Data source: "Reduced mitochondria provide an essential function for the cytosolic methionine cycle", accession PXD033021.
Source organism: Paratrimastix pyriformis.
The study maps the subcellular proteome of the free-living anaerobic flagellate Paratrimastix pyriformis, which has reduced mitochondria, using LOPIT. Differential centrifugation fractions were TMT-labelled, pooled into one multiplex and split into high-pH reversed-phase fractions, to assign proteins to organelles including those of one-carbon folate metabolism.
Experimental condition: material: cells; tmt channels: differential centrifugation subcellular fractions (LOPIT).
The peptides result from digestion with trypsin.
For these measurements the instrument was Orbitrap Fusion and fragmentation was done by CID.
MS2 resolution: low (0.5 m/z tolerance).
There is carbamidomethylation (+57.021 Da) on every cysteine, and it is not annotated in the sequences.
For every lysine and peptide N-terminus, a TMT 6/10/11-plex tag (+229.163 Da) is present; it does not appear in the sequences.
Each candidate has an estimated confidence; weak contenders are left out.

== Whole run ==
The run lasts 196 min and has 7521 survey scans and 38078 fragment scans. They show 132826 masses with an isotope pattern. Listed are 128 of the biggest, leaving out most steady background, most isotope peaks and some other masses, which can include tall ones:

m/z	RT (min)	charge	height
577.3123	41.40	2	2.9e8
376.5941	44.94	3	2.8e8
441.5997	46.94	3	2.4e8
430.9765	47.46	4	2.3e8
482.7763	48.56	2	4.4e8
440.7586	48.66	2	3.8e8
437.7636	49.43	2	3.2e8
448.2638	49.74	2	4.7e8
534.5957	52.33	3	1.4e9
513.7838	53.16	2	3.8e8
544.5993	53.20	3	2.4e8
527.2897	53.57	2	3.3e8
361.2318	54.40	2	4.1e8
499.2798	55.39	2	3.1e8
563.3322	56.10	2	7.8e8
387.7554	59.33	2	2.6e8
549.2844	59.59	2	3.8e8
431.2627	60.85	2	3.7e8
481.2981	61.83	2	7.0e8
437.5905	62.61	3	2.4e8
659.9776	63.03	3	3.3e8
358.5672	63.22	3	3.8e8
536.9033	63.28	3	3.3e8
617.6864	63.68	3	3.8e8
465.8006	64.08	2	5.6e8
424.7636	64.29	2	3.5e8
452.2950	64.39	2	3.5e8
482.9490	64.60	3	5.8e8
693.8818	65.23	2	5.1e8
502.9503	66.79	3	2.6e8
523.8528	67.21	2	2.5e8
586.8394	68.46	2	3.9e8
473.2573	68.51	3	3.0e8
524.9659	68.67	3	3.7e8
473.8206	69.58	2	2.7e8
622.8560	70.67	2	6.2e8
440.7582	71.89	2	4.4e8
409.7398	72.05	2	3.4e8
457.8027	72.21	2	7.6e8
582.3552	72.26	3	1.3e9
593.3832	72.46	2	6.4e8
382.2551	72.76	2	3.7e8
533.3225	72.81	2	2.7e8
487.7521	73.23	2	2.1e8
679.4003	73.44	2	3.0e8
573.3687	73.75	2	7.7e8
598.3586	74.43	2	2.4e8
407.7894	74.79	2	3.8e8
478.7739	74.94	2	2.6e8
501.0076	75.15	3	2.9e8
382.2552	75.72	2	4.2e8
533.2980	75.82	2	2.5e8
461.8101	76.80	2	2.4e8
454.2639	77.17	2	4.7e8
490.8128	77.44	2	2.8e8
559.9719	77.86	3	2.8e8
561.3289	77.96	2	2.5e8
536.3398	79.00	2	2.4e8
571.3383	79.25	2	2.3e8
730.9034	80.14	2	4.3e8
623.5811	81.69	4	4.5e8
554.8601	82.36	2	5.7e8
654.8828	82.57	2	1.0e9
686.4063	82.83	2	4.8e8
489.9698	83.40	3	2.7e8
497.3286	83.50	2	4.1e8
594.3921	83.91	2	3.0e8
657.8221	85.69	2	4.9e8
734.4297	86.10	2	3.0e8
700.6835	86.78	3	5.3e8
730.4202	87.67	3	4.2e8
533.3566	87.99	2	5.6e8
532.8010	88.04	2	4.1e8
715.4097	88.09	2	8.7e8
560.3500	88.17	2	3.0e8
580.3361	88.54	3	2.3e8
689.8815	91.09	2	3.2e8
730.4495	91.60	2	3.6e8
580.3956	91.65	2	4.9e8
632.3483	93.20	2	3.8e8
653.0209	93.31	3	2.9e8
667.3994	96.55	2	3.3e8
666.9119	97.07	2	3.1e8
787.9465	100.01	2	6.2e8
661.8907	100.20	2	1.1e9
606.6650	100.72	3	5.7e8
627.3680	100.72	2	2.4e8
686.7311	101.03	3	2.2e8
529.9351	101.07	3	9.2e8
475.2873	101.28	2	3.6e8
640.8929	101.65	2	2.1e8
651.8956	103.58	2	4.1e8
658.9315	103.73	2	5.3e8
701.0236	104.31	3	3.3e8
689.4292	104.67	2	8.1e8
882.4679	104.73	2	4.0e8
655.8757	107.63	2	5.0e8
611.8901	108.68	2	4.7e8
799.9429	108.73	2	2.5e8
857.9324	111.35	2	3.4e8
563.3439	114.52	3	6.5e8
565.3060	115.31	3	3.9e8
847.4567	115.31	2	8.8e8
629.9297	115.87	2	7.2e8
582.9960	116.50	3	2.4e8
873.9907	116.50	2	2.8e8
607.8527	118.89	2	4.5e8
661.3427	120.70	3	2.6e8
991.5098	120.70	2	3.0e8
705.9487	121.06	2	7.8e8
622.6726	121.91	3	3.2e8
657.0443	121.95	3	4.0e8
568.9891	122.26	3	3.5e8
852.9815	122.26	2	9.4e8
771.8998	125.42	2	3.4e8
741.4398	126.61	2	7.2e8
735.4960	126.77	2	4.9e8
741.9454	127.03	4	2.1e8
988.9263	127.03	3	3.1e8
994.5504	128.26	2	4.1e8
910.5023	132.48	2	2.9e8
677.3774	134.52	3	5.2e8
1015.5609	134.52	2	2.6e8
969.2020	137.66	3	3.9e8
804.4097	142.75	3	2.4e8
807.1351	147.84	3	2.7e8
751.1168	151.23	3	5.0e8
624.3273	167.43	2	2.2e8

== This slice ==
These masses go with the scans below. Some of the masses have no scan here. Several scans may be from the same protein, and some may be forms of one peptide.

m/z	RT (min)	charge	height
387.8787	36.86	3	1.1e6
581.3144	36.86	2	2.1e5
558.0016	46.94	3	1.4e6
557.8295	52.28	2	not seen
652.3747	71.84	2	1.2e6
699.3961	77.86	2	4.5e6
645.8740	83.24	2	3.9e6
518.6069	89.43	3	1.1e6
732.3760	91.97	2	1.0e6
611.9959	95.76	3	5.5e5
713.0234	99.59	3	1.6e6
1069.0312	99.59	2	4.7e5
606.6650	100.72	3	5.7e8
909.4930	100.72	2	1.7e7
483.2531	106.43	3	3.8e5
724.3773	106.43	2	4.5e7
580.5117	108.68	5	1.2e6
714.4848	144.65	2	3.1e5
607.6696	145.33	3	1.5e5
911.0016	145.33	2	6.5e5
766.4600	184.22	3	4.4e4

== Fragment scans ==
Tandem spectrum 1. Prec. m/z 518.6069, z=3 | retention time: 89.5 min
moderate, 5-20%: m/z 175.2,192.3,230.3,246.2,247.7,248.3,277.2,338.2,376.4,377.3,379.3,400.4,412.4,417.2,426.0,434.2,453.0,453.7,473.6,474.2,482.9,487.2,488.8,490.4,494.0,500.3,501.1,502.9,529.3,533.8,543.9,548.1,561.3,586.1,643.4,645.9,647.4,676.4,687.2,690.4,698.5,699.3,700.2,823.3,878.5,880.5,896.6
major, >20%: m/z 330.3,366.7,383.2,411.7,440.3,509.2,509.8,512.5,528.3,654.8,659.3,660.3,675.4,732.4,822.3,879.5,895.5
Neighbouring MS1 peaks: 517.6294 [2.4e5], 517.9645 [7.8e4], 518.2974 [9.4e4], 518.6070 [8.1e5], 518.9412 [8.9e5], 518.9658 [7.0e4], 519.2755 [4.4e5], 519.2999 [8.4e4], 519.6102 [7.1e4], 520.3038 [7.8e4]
Fragment annotation: 175.2 y1 | 246.2 y2 | 330.3 y5++ | 338.2 b4++ | 366.7 b5++ | 383.2 y3 | 400.4 b2 | 411.7 y6++ | 440.3 y7++ | 500.3 a3 | 528.3 b3 | 529.3 b3 iso1 | 645.9 b9-H2O++ | 647.4 a4 | 654.8 b9++ | 659.3 y5 | 660.3 y5 iso1 | 675.4 b4 | 676.4 b4 iso1 | 690.4 b10++ | 732.4 b5 | 822.3 y6 | 823.3 y6 iso1 | 878.5 b6-NH3 | 879.5 y7 | 880.5 y7 iso1 | 895.5 b6 | 896.6 b6 iso1
Putative peptide: LGQFGYFEHAR
Est. probability: 99%
Competing matches: none found
From: polynucleotide adenylyltransferase (PAPYR_7757, A0ABQ8UFN2)

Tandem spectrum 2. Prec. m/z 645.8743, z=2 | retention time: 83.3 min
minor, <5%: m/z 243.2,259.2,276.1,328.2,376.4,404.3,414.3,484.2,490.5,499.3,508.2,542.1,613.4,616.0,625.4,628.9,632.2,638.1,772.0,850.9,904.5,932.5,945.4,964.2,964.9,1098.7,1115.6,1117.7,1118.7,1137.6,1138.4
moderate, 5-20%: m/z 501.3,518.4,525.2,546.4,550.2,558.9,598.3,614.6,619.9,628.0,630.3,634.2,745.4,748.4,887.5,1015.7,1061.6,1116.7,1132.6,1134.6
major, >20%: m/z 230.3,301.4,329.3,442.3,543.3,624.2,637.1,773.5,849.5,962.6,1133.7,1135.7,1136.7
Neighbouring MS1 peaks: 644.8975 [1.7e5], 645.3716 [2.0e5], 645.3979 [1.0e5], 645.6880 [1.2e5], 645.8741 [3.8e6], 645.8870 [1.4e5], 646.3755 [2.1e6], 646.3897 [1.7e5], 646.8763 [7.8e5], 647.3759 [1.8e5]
Fragment annotation: 259.2 y2-NH3 | 276.1 y2 | 301.4 a1 | 329.3 b1 | 404.3 y3 | 414.3 a2 | 442.3 b2 | 501.3 y4-NH3 | 518.4 y4 | 543.3 b3 | 637.1 p-H2O++ | 748.4 y6 | 773.5 b5 | 849.5 y7 | 887.5 b6 | 945.4 y8-NH3 | 962.6 y8 | 1015.7 b7 | 1098.7 b8-H2O | 1116.7 b8 | 1117.7 b8 iso1
Putative peptide: VLTVMNQTR
Est. probability: 99%
Competing matches: none found
From: Ribosomal protein L35 (PAPYR_811, A0ABQ8UV86)

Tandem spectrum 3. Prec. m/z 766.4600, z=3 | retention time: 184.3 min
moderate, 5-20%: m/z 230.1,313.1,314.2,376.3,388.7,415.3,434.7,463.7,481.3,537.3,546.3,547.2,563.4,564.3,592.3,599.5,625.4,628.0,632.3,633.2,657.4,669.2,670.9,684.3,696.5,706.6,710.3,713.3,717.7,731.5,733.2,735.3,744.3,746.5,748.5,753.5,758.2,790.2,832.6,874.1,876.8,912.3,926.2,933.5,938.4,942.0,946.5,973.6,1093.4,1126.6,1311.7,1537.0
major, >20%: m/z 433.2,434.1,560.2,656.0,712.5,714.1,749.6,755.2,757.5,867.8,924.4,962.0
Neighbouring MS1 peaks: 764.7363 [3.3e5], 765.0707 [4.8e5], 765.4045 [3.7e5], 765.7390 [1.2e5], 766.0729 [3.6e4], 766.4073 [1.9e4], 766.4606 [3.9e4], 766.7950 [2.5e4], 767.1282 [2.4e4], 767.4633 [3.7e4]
Fragment annotation: 376.3 y1 | 415.3 y2-H2O | 433.2 y2 | 434.1 y2 iso1 | 546.3 y3 | 599.5 b9++ | 633.2 y4 | 656.0 b10++ | 712.5 b11++ | 744.3 y5-NH3 | 867.8 b14-H2O++ | 924.4 b15-H2O++ | 962.0 b16++ | 1126.6 b8 | 1537.0 b12
Putative peptide: NTILPDGWAILLQSLGK
Est. probability: 90%
Competing matches: none found
From: Uncharacterized protein (PAPYR_6449, A0ABQ8UHQ2)

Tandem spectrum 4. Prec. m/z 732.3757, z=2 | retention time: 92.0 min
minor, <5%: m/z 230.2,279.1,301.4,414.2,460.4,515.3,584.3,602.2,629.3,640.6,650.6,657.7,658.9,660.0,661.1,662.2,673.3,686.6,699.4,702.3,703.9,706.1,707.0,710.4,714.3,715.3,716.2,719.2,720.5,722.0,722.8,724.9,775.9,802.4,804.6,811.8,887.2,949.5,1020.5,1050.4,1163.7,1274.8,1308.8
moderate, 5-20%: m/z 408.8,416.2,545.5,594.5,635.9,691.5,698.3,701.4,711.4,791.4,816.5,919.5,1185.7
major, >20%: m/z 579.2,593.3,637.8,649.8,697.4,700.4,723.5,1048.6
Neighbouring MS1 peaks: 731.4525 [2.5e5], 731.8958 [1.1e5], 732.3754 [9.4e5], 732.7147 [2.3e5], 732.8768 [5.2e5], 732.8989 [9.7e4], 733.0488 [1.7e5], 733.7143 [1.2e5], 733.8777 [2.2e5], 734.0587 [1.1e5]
Fragment annotation: 279.1 y2 | 301.4 b1 | 414.2 b2 | 416.2 y3 | 515.3 b3 | 593.3 b8++ | 649.8 b9++ | 673.3 y5 | 723.5 p-H2O++ | 791.4 b5 | 802.4 y6 | 919.5 b6 | 949.5 y7 | 1048.6 b7 | 1050.4 y8 | 1163.7 y9 | 1185.7 b8
Putative peptide: ALTFEQEHLM(ox)
Est. probability: 99%
Competing matches: none found
From: Ribosomal protein L35 (PAPYR_811, A0ABQ8UV86)

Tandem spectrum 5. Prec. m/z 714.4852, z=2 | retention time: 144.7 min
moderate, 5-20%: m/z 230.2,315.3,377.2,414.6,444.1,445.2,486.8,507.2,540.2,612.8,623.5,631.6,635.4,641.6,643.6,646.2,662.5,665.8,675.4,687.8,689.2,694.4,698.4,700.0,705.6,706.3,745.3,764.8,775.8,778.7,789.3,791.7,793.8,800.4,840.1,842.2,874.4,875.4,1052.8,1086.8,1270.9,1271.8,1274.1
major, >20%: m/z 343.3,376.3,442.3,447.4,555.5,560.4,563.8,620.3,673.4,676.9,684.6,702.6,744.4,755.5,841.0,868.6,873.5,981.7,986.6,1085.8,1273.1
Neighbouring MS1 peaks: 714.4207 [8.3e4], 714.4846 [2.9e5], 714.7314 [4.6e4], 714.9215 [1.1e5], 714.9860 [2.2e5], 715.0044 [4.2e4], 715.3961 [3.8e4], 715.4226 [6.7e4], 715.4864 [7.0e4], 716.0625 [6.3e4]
Fragment annotation: 315.3 a1 | 343.3 b1 | 376.3 y1 | 377.2 y1 iso1 | 442.3 b2 | 447.4 y2 | 555.5 b3 | 560.4 y3 | 673.4 y4 | 684.6 b4 | 705.6 p-H2O++ | 744.4 y5 | 745.3 y5 iso1 | 755.5 b5 | 868.6 b6 | 873.5 y6 | 874.4 y6 iso1 | 981.7 b7 | 986.6 y7 | 1052.8 b8 | 1085.8 y8 | 1086.8 y8 iso1
Putative peptide: IVIEALLAK
Est. probability: 99%
Competing matches: none found
From: Ankyrin repeat protein (PAPYR_2005, A0ABQ8USL9)

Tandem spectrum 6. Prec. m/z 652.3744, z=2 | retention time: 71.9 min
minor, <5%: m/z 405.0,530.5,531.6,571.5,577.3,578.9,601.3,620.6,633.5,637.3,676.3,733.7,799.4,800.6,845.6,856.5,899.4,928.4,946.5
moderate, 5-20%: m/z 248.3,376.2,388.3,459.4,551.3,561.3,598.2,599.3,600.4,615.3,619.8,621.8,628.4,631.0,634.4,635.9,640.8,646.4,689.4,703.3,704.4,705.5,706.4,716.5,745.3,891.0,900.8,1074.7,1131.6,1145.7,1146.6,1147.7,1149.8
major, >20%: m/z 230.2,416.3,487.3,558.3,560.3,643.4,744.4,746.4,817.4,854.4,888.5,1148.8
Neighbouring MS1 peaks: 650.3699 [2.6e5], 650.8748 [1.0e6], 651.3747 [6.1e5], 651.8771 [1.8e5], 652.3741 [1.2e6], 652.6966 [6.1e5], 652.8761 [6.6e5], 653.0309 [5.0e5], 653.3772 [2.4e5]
Fragment annotation: 376.2 y1 | 388.3 a1 | 416.3 b1 | 459.4 a2 | 487.3 b2 | 558.3 b3 | 560.3 y3 | 561.3 y3 iso1 | 615.3 b4 | 643.4 p-H2O++ | 689.4 y4 | 744.4 b5 | 745.3 b5 iso1 | 746.4 y5 | 799.4 y6-H2O | 817.4 y6 | 888.5 y7 | 928.4 b7
Putative peptide: WAAGEPSK
Est. probability: 99%
Competing matches: none found
From: Autophagy-related protein 3 (PAPYR_291, A0ABQ8UVC1)

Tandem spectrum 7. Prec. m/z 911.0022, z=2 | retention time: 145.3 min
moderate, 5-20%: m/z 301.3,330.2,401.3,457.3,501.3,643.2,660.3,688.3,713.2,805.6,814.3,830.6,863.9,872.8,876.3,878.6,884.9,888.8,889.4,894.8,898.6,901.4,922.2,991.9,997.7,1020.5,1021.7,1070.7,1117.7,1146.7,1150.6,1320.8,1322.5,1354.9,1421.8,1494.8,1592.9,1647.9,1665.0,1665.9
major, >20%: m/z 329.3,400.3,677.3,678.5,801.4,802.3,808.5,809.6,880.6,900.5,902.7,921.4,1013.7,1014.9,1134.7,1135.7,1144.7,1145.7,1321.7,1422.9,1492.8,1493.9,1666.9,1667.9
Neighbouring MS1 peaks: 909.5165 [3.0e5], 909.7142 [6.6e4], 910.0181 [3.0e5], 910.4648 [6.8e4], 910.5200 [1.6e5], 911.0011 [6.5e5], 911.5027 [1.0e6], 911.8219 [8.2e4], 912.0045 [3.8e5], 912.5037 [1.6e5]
Fragment annotation: 301.3 a1 | 329.3 b1 | 400.3 b2 | 501.3 b3 | 660.3 y5-NH3 | 677.3 y5 | 678.5 y5 iso1 | 801.4 b5 | 802.3 b5 iso1 | 808.5 y6 | 900.5 b6 | 901.4 b6 iso1 | 921.4 y7 | 922.2 y7 iso1 | 1013.7 b7 | 1014.9 b7 iso1 | 1020.5 y8 | 1117.7 y9-NH3 | 1134.7 y9 | 1144.7 b8 | 1320.8 y10 | 1354.9 b10 | 1421.8 y11 | 1492.8 y12
Putative peptide: VATWNVLMPLYER
Est. probability: 99%
Competing matches: none found
From: polynucleotide adenylyltransferase (PAPYR_7757, A0ABQ8UFN2)

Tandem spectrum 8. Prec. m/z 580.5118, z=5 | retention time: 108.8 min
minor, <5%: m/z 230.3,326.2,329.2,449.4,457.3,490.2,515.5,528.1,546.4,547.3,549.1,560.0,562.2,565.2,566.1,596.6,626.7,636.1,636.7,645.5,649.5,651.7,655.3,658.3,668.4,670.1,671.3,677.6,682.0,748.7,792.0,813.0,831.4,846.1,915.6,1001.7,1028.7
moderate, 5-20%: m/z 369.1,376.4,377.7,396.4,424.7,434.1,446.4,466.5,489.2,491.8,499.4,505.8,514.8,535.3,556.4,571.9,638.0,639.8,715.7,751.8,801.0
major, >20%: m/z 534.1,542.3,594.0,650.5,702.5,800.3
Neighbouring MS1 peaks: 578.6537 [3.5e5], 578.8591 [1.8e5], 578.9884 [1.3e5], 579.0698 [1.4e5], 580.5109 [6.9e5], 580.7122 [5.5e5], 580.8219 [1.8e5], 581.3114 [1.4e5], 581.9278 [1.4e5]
Fragment annotation: 376.4 y1 | 446.4 b5++ | 466.5 b10+++ | 489.2 y2 | 491.8 y6++ | 534.1 y11+++ | 571.9 y12+++ | 594.0 b8++ | 638.0 y8++ | 639.8 b14+++ | 650.5 b9++ | 702.5 y9++ or y16-H2O+++ | 715.7 b16+++ | 800.3 y11++ | 813.0 b12++
Putative peptide: RFGWDTHGLPVEYEIDQHLK
Est. probability: 98%
Competing matches: none found
From: isoleucine--tRNA ligase (PAPYR_809, A0ABQ8UWE3)

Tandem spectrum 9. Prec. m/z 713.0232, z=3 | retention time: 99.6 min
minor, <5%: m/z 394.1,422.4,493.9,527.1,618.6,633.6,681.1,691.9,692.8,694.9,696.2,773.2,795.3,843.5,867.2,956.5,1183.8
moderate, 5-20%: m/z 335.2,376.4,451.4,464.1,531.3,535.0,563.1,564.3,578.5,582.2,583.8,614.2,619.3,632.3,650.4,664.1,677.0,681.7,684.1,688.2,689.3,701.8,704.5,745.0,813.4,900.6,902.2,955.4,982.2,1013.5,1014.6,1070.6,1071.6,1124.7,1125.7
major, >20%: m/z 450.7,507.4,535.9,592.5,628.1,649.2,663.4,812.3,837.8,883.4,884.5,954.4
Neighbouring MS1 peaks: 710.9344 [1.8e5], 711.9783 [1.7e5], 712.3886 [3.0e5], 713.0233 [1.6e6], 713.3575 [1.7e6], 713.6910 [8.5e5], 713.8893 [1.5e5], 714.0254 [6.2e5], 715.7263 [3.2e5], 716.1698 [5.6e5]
Fragment annotation: 335.2 y2 | 450.7 b8++ | 464.1 y3 | 507.4 b9++ | 531.3 b3 | 535.9 b10++ | 563.1 y10++ | 592.5 b11++ | 614.2 b4-H2O | 628.1 b12++ | 632.3 b4 | 649.2 y5 | 650.4 y5 iso1 | 663.4 b13++ | 745.0 b14++ | 812.3 y6 | 813.4 y6 iso1 | 837.8 b16++ | 843.5 b7 | 883.4 y7 | 884.5 y7 iso1 | 900.6 b8 | 902.2 b17++ or y18-H2O++ | 954.4 y8 | 955.4 y8 iso1 | 1013.5 b9 | 1014.6 b9 iso1 | 1070.6 b10 | 1071.6 b10 iso1
Putative peptide: SDVTGPGGIGIAAYNAECR
Est. probability: 99%
Competing matches: none found
From: isoleucine--tRNA ligase (PAPYR_809, A0ABQ8UWE3)

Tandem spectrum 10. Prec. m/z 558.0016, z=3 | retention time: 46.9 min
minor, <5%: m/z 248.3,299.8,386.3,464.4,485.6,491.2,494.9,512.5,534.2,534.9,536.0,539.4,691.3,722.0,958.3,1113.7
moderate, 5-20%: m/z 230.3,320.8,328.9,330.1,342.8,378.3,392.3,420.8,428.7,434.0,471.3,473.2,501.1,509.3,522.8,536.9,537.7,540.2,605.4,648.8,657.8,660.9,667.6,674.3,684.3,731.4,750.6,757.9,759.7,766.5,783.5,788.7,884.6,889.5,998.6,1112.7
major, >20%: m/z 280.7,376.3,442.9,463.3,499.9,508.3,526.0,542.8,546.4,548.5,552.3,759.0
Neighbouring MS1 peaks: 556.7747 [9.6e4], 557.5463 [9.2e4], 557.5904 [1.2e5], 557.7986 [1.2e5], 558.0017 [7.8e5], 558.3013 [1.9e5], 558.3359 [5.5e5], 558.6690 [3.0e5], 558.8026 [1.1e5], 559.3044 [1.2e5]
Fragment annotation: 280.7 y3++ | 342.8 b4++ | 376.3 y1 | 392.3 b5++ | 434.0 b6-H2O++ | 442.9 b6++ | 463.3 y2 | 464.4 y2 iso1 | 471.3 b7++ | 485.6 b2 | 494.9 y8++ | 499.9 b8++ | 539.4 b3-NH3 | 552.3 p-H2O+++ | 605.4 b10++ | 667.6 b4-NH3 | 684.3 b4 | 731.4 y5 | 766.5 b5-NH3 | 783.5 b5 | 788.7 y6 | 884.6 b6 | 889.5 y7 | 998.6 b8 | 1112.7 b9 | 1113.7 b9 iso1
Putative peptide: RVAQVTGGNPSK
Est. probability: 99%
Competing matches: none found
From: Ribosomal protein L35 (PAPYR_811, A0ABQ8UV86)

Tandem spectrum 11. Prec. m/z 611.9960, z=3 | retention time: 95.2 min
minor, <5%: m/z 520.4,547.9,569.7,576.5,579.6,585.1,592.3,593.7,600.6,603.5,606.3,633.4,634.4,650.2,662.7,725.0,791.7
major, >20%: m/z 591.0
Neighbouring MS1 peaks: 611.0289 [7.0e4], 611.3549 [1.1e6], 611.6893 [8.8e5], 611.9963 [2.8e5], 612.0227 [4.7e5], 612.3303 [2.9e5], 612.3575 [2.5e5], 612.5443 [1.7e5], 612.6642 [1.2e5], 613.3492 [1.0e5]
Fragment annotation: 634.4 a4
Putative peptide: ALTFEQEHLM(ox)TLR
Est. probability: 90%
Competing matches: none found
From: Ribosomal protein L35 (PAPYR_811, A0ABQ8UV86)

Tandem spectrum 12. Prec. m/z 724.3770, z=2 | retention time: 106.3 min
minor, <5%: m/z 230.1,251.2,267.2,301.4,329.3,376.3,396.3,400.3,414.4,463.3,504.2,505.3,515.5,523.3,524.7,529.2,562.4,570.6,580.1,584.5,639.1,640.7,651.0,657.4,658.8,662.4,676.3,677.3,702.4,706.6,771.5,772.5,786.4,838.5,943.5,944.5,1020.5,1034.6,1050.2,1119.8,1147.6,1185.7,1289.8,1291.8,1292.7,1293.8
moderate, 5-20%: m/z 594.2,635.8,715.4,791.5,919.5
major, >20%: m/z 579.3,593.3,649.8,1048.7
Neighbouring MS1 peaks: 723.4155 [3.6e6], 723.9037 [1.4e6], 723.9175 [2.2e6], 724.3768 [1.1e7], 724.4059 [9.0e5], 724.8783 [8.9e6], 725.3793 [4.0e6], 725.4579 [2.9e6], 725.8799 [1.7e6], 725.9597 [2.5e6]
Relative to scan 4, this peptide measures about 16.00 Da lighter. Shared peaks include that scan's b3, b5, b6, b7, b8++ and b9++. Shifted by that mass: that scan's y3 to 400.3, y5 to 657.4.
Fragment annotation: 400.3 y3 | 515.5 b3 | 593.3 b8++ | 649.8 b9++ | 657.4 y5 | 662.4 b4 | 715.4 p-H2O++ | 791.5 b5 | 919.5 b6 | 1048.7 b7
Putative peptide: ALTFEQEHLM
Est. probability: 99%
Competing matches: none found
From: Ribosomal protein L35 (PAPYR_811, A0ABQ8UV86)

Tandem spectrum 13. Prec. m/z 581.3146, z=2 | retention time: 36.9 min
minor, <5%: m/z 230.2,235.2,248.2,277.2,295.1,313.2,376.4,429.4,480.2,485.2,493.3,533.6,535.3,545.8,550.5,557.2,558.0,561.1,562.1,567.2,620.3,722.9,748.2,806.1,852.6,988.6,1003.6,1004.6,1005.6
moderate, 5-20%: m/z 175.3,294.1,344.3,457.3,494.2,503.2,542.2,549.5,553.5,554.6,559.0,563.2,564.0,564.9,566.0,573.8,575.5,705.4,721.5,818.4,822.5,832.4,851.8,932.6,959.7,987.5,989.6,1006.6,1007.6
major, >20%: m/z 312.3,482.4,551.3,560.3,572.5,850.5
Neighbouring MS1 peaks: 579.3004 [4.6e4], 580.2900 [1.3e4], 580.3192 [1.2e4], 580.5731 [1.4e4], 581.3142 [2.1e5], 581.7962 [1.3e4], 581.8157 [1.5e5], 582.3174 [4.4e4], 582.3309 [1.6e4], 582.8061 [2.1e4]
Fragment annotation: 175.3 y1 | 312.3 y2 | 344.3 b1 | 429.4 a2 | 457.3 b2 | 494.2 b6++ | 572.5 p-H2O++ | 620.3 b3 | 705.4 y5 | 721.5 b4 | 818.4 y6 | 832.4 b5-H2O | 850.5 b5 | 987.5 b6 | 988.6 b6 iso1
Putative peptide: NIYTEHR
Est. probability: 99%
Competing matches: none found
From: polynucleotide adenylyltransferase (PAPYR_7757, A0ABQ8UFN2)

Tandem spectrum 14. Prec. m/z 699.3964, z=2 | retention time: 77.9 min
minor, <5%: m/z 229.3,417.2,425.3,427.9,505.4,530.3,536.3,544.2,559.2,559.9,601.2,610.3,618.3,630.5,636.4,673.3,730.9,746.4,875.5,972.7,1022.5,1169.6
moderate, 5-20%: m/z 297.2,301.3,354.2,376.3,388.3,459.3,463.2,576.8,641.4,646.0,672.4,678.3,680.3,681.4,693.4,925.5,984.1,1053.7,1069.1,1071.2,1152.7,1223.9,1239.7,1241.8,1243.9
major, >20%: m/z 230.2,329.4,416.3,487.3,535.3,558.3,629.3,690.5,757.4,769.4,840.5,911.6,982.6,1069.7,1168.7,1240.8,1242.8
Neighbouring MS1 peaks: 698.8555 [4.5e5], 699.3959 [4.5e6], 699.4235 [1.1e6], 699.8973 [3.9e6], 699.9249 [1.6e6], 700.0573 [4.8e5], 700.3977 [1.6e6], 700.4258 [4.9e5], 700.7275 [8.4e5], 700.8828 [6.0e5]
Fragment annotation: 388.3 a1 | 416.3 b1 | 417.2 b1 iso1 | 459.3 a2 | 487.3 b2 | 530.3 a3 | 544.2 y5 | 558.3 b3 | 559.2 b3 iso1 | 629.3 b4 | 641.4 y6 | 672.4 a5 | 681.4 y7-NH3 | 690.5 p-H2O++ | 757.4 b6 | 769.4 y8 | 840.5 y9 | 911.6 y10 | 925.5 b8 | 982.6 y11 | 1053.7 b9 | 1152.7 b10
Putative peptide: WAAAAGPAQVAR
Est. probability: 99%
Competing matches: none found
From: Uncharacterized protein (PAPYR_6449, A0ABQ8UHQ2)

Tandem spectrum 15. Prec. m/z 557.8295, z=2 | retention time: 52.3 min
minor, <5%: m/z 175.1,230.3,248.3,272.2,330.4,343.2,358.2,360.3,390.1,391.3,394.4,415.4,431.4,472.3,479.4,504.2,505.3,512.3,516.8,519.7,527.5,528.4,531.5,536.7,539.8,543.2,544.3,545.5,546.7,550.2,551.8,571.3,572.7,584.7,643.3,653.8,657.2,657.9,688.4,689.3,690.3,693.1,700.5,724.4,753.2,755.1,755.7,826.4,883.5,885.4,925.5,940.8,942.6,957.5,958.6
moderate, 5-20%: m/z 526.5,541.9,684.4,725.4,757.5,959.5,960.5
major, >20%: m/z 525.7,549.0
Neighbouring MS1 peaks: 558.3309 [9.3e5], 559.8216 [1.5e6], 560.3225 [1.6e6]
Fragment annotation: 272.2 y3-NH3 | 343.2 y4-NH3 | 358.2 b1 | 472.3 b2 | 543.2 a3 | 549.0 p-H2O++ | 571.3 b3 | 684.4 b4 | 757.5 y8 | 826.4 b6 | 883.5 b7
Putative peptide: QNVLAAGGR
Est. probability: 99%
Competing matches: none found
From: polynucleotide adenylyltransferase (PAPYR_7757, A0ABQ8UFN2)

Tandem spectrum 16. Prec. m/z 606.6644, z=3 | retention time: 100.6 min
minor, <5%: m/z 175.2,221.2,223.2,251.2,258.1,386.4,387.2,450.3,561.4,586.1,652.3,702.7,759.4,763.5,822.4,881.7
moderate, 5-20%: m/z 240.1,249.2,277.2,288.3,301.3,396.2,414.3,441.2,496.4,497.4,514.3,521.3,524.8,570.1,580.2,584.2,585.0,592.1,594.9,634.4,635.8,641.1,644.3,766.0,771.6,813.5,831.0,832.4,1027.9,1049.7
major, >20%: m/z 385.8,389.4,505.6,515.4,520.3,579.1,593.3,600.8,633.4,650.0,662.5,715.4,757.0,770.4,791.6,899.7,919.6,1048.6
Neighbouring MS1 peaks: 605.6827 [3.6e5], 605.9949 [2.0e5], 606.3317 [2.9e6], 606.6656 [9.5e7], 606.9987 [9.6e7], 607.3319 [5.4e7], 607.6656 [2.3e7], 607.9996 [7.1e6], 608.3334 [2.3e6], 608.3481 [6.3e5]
Compared with scan 12, the neutral mass is about 370.23 Da heavier. Recurring here: that scan's b3, b4, b5, b6, b7, b8++ and b9++. Shifted by that mass: scan 12's y3 to 770.4 (y6 here).
Fragment annotation: 175.2 y1 | 288.3 y2 | 301.3 b1 | 385.8 y6++ | 389.4 y3 | 414.3 b2 | 441.2 y7-H2O++ | 450.3 y7++ | 497.4 b3-H2O | 514.3 y8++ | 515.4 b3 | 520.3 y4 | 521.3 y4 iso1 | 524.8 b7++ | 570.1 y9-H2O++ | 579.1 y9++ | 593.3 b8++ | 600.8 p-H2O+++ | 633.4 y5 | 634.4 y5 iso1 | 650.0 b9++ | 662.5 b4 | 715.4 b10++ | 757.0 b11-H2O++ | 759.4 y12++ | 763.5 a5 | 766.0 b11++ | 770.4 y6 | 771.6 y6 iso1 | 791.6 b5 | 813.5 b12-H2O++ | 822.4 b12++ | 899.7 y7 | 919.6 b6 | 1048.6 b7 | 1049.7 b7 iso1
Putative peptide: ALTFEQEHLMTLR
Est. probability: 99%
Competing matches: none found
From: Ribosomal protein L35 (PAPYR_811, A0ABQ8UV86)

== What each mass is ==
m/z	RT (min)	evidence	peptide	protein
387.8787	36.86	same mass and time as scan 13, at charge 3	NIYTEHR	polynucleotide adenylyltransferase (A0ABQ8UFN2)
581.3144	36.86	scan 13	NIYTEHR	polynucleotide adenylyltransferase (A0ABQ8UFN2)
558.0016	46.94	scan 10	RVAQVTGGNPSK	Ribosomal protein L35 (A0ABQ8UV86)
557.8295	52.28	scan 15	QNVLAAGGR	polynucleotide adenylyltransferase (A0ABQ8UFN2)
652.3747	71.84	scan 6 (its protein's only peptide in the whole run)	WAAGEPSK	Autophagy-related protein 3 (A0ABQ8UVC1) (rests on one peptide)
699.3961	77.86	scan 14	WAAAAGPAQVAR	Uncharacterized protein (A0ABQ8UHQ2)
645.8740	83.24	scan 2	VLTVMNQTR	Ribosomal protein L35 (A0ABQ8UV86)
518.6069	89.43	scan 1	LGQFGYFEHAR	polynucleotide adenylyltransferase (A0ABQ8UFN2)
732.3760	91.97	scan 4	ALTFEQEHLM(ox)	Ribosomal protein L35 (A0ABQ8UV86)
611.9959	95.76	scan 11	ALTFEQEHLM(ox)TLR	Ribosomal protein L35 (A0ABQ8UV86)
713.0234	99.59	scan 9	SDVTGPGGIGIAAYNAECR	isoleucine--tRNA ligase (A0ABQ8UWE3)
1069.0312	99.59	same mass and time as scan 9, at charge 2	SDVTGPGGIGIAAYNAECR	isoleucine--tRNA ligase (A0ABQ8UWE3)
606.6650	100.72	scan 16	ALTFEQEHLMTLR	Ribosomal protein L35 (A0ABQ8UV86)
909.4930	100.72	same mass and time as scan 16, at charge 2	ALTFEQEHLMTLR	Ribosomal protein L35 (A0ABQ8UV86)
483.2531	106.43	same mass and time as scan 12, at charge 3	ALTFEQEHLM	Ribosomal protein L35 (A0ABQ8UV86)
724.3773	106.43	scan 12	ALTFEQEHLM	Ribosomal protein L35 (A0ABQ8UV86)
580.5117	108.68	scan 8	RFGWDTHGLPVEYEIDQHLK	isoleucine--tRNA ligase (A0ABQ8UWE3)
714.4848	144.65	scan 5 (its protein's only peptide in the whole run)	IVIEALLAK	Ankyrin repeat protein (A0ABQ8USL9) (rests on one peptide)
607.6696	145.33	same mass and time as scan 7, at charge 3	VATWNVLMPLYER	polynucleotide adenylyltransferase (A0ABQ8UFN2)
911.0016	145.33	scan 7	VATWNVLMPLYER	polynucleotide adenylyltransferase (A0ABQ8UFN2)
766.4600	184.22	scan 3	NTILPDGWAILLQSLGK	Uncharacterized protein (A0ABQ8UHQ2)

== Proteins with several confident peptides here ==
- Scans 1, 7, 13 and 15: 4 peptides of polynucleotide adenylyltransferase (PAPYR_7757, A0ABQ8UFN2). These scans cover residues 160-168, 207-226 and 741-751 of its 1525 residues.
- Scans 2, 4, 10, 11, 12 and 16: 4 peptides of Ribosomal protein L35 (PAPYR_811, A0ABQ8UV86). These scans cover residues 32-43, 57-65 and 94-106 of its 122 residues.
- Scans 3 and 14: 2 peptides of Uncharacterized protein (PAPYR_6449, A0ABQ8UHQ2). These scans cover residues 157-173 and 414-425 of its 499 residues.
- Scans 8 and 9: 2 peptides of isoleucine--tRNA ligase (PAPYR_809, A0ABQ8UWE3). These scans cover residues 82-101 and 106-124 of its 1092 residues.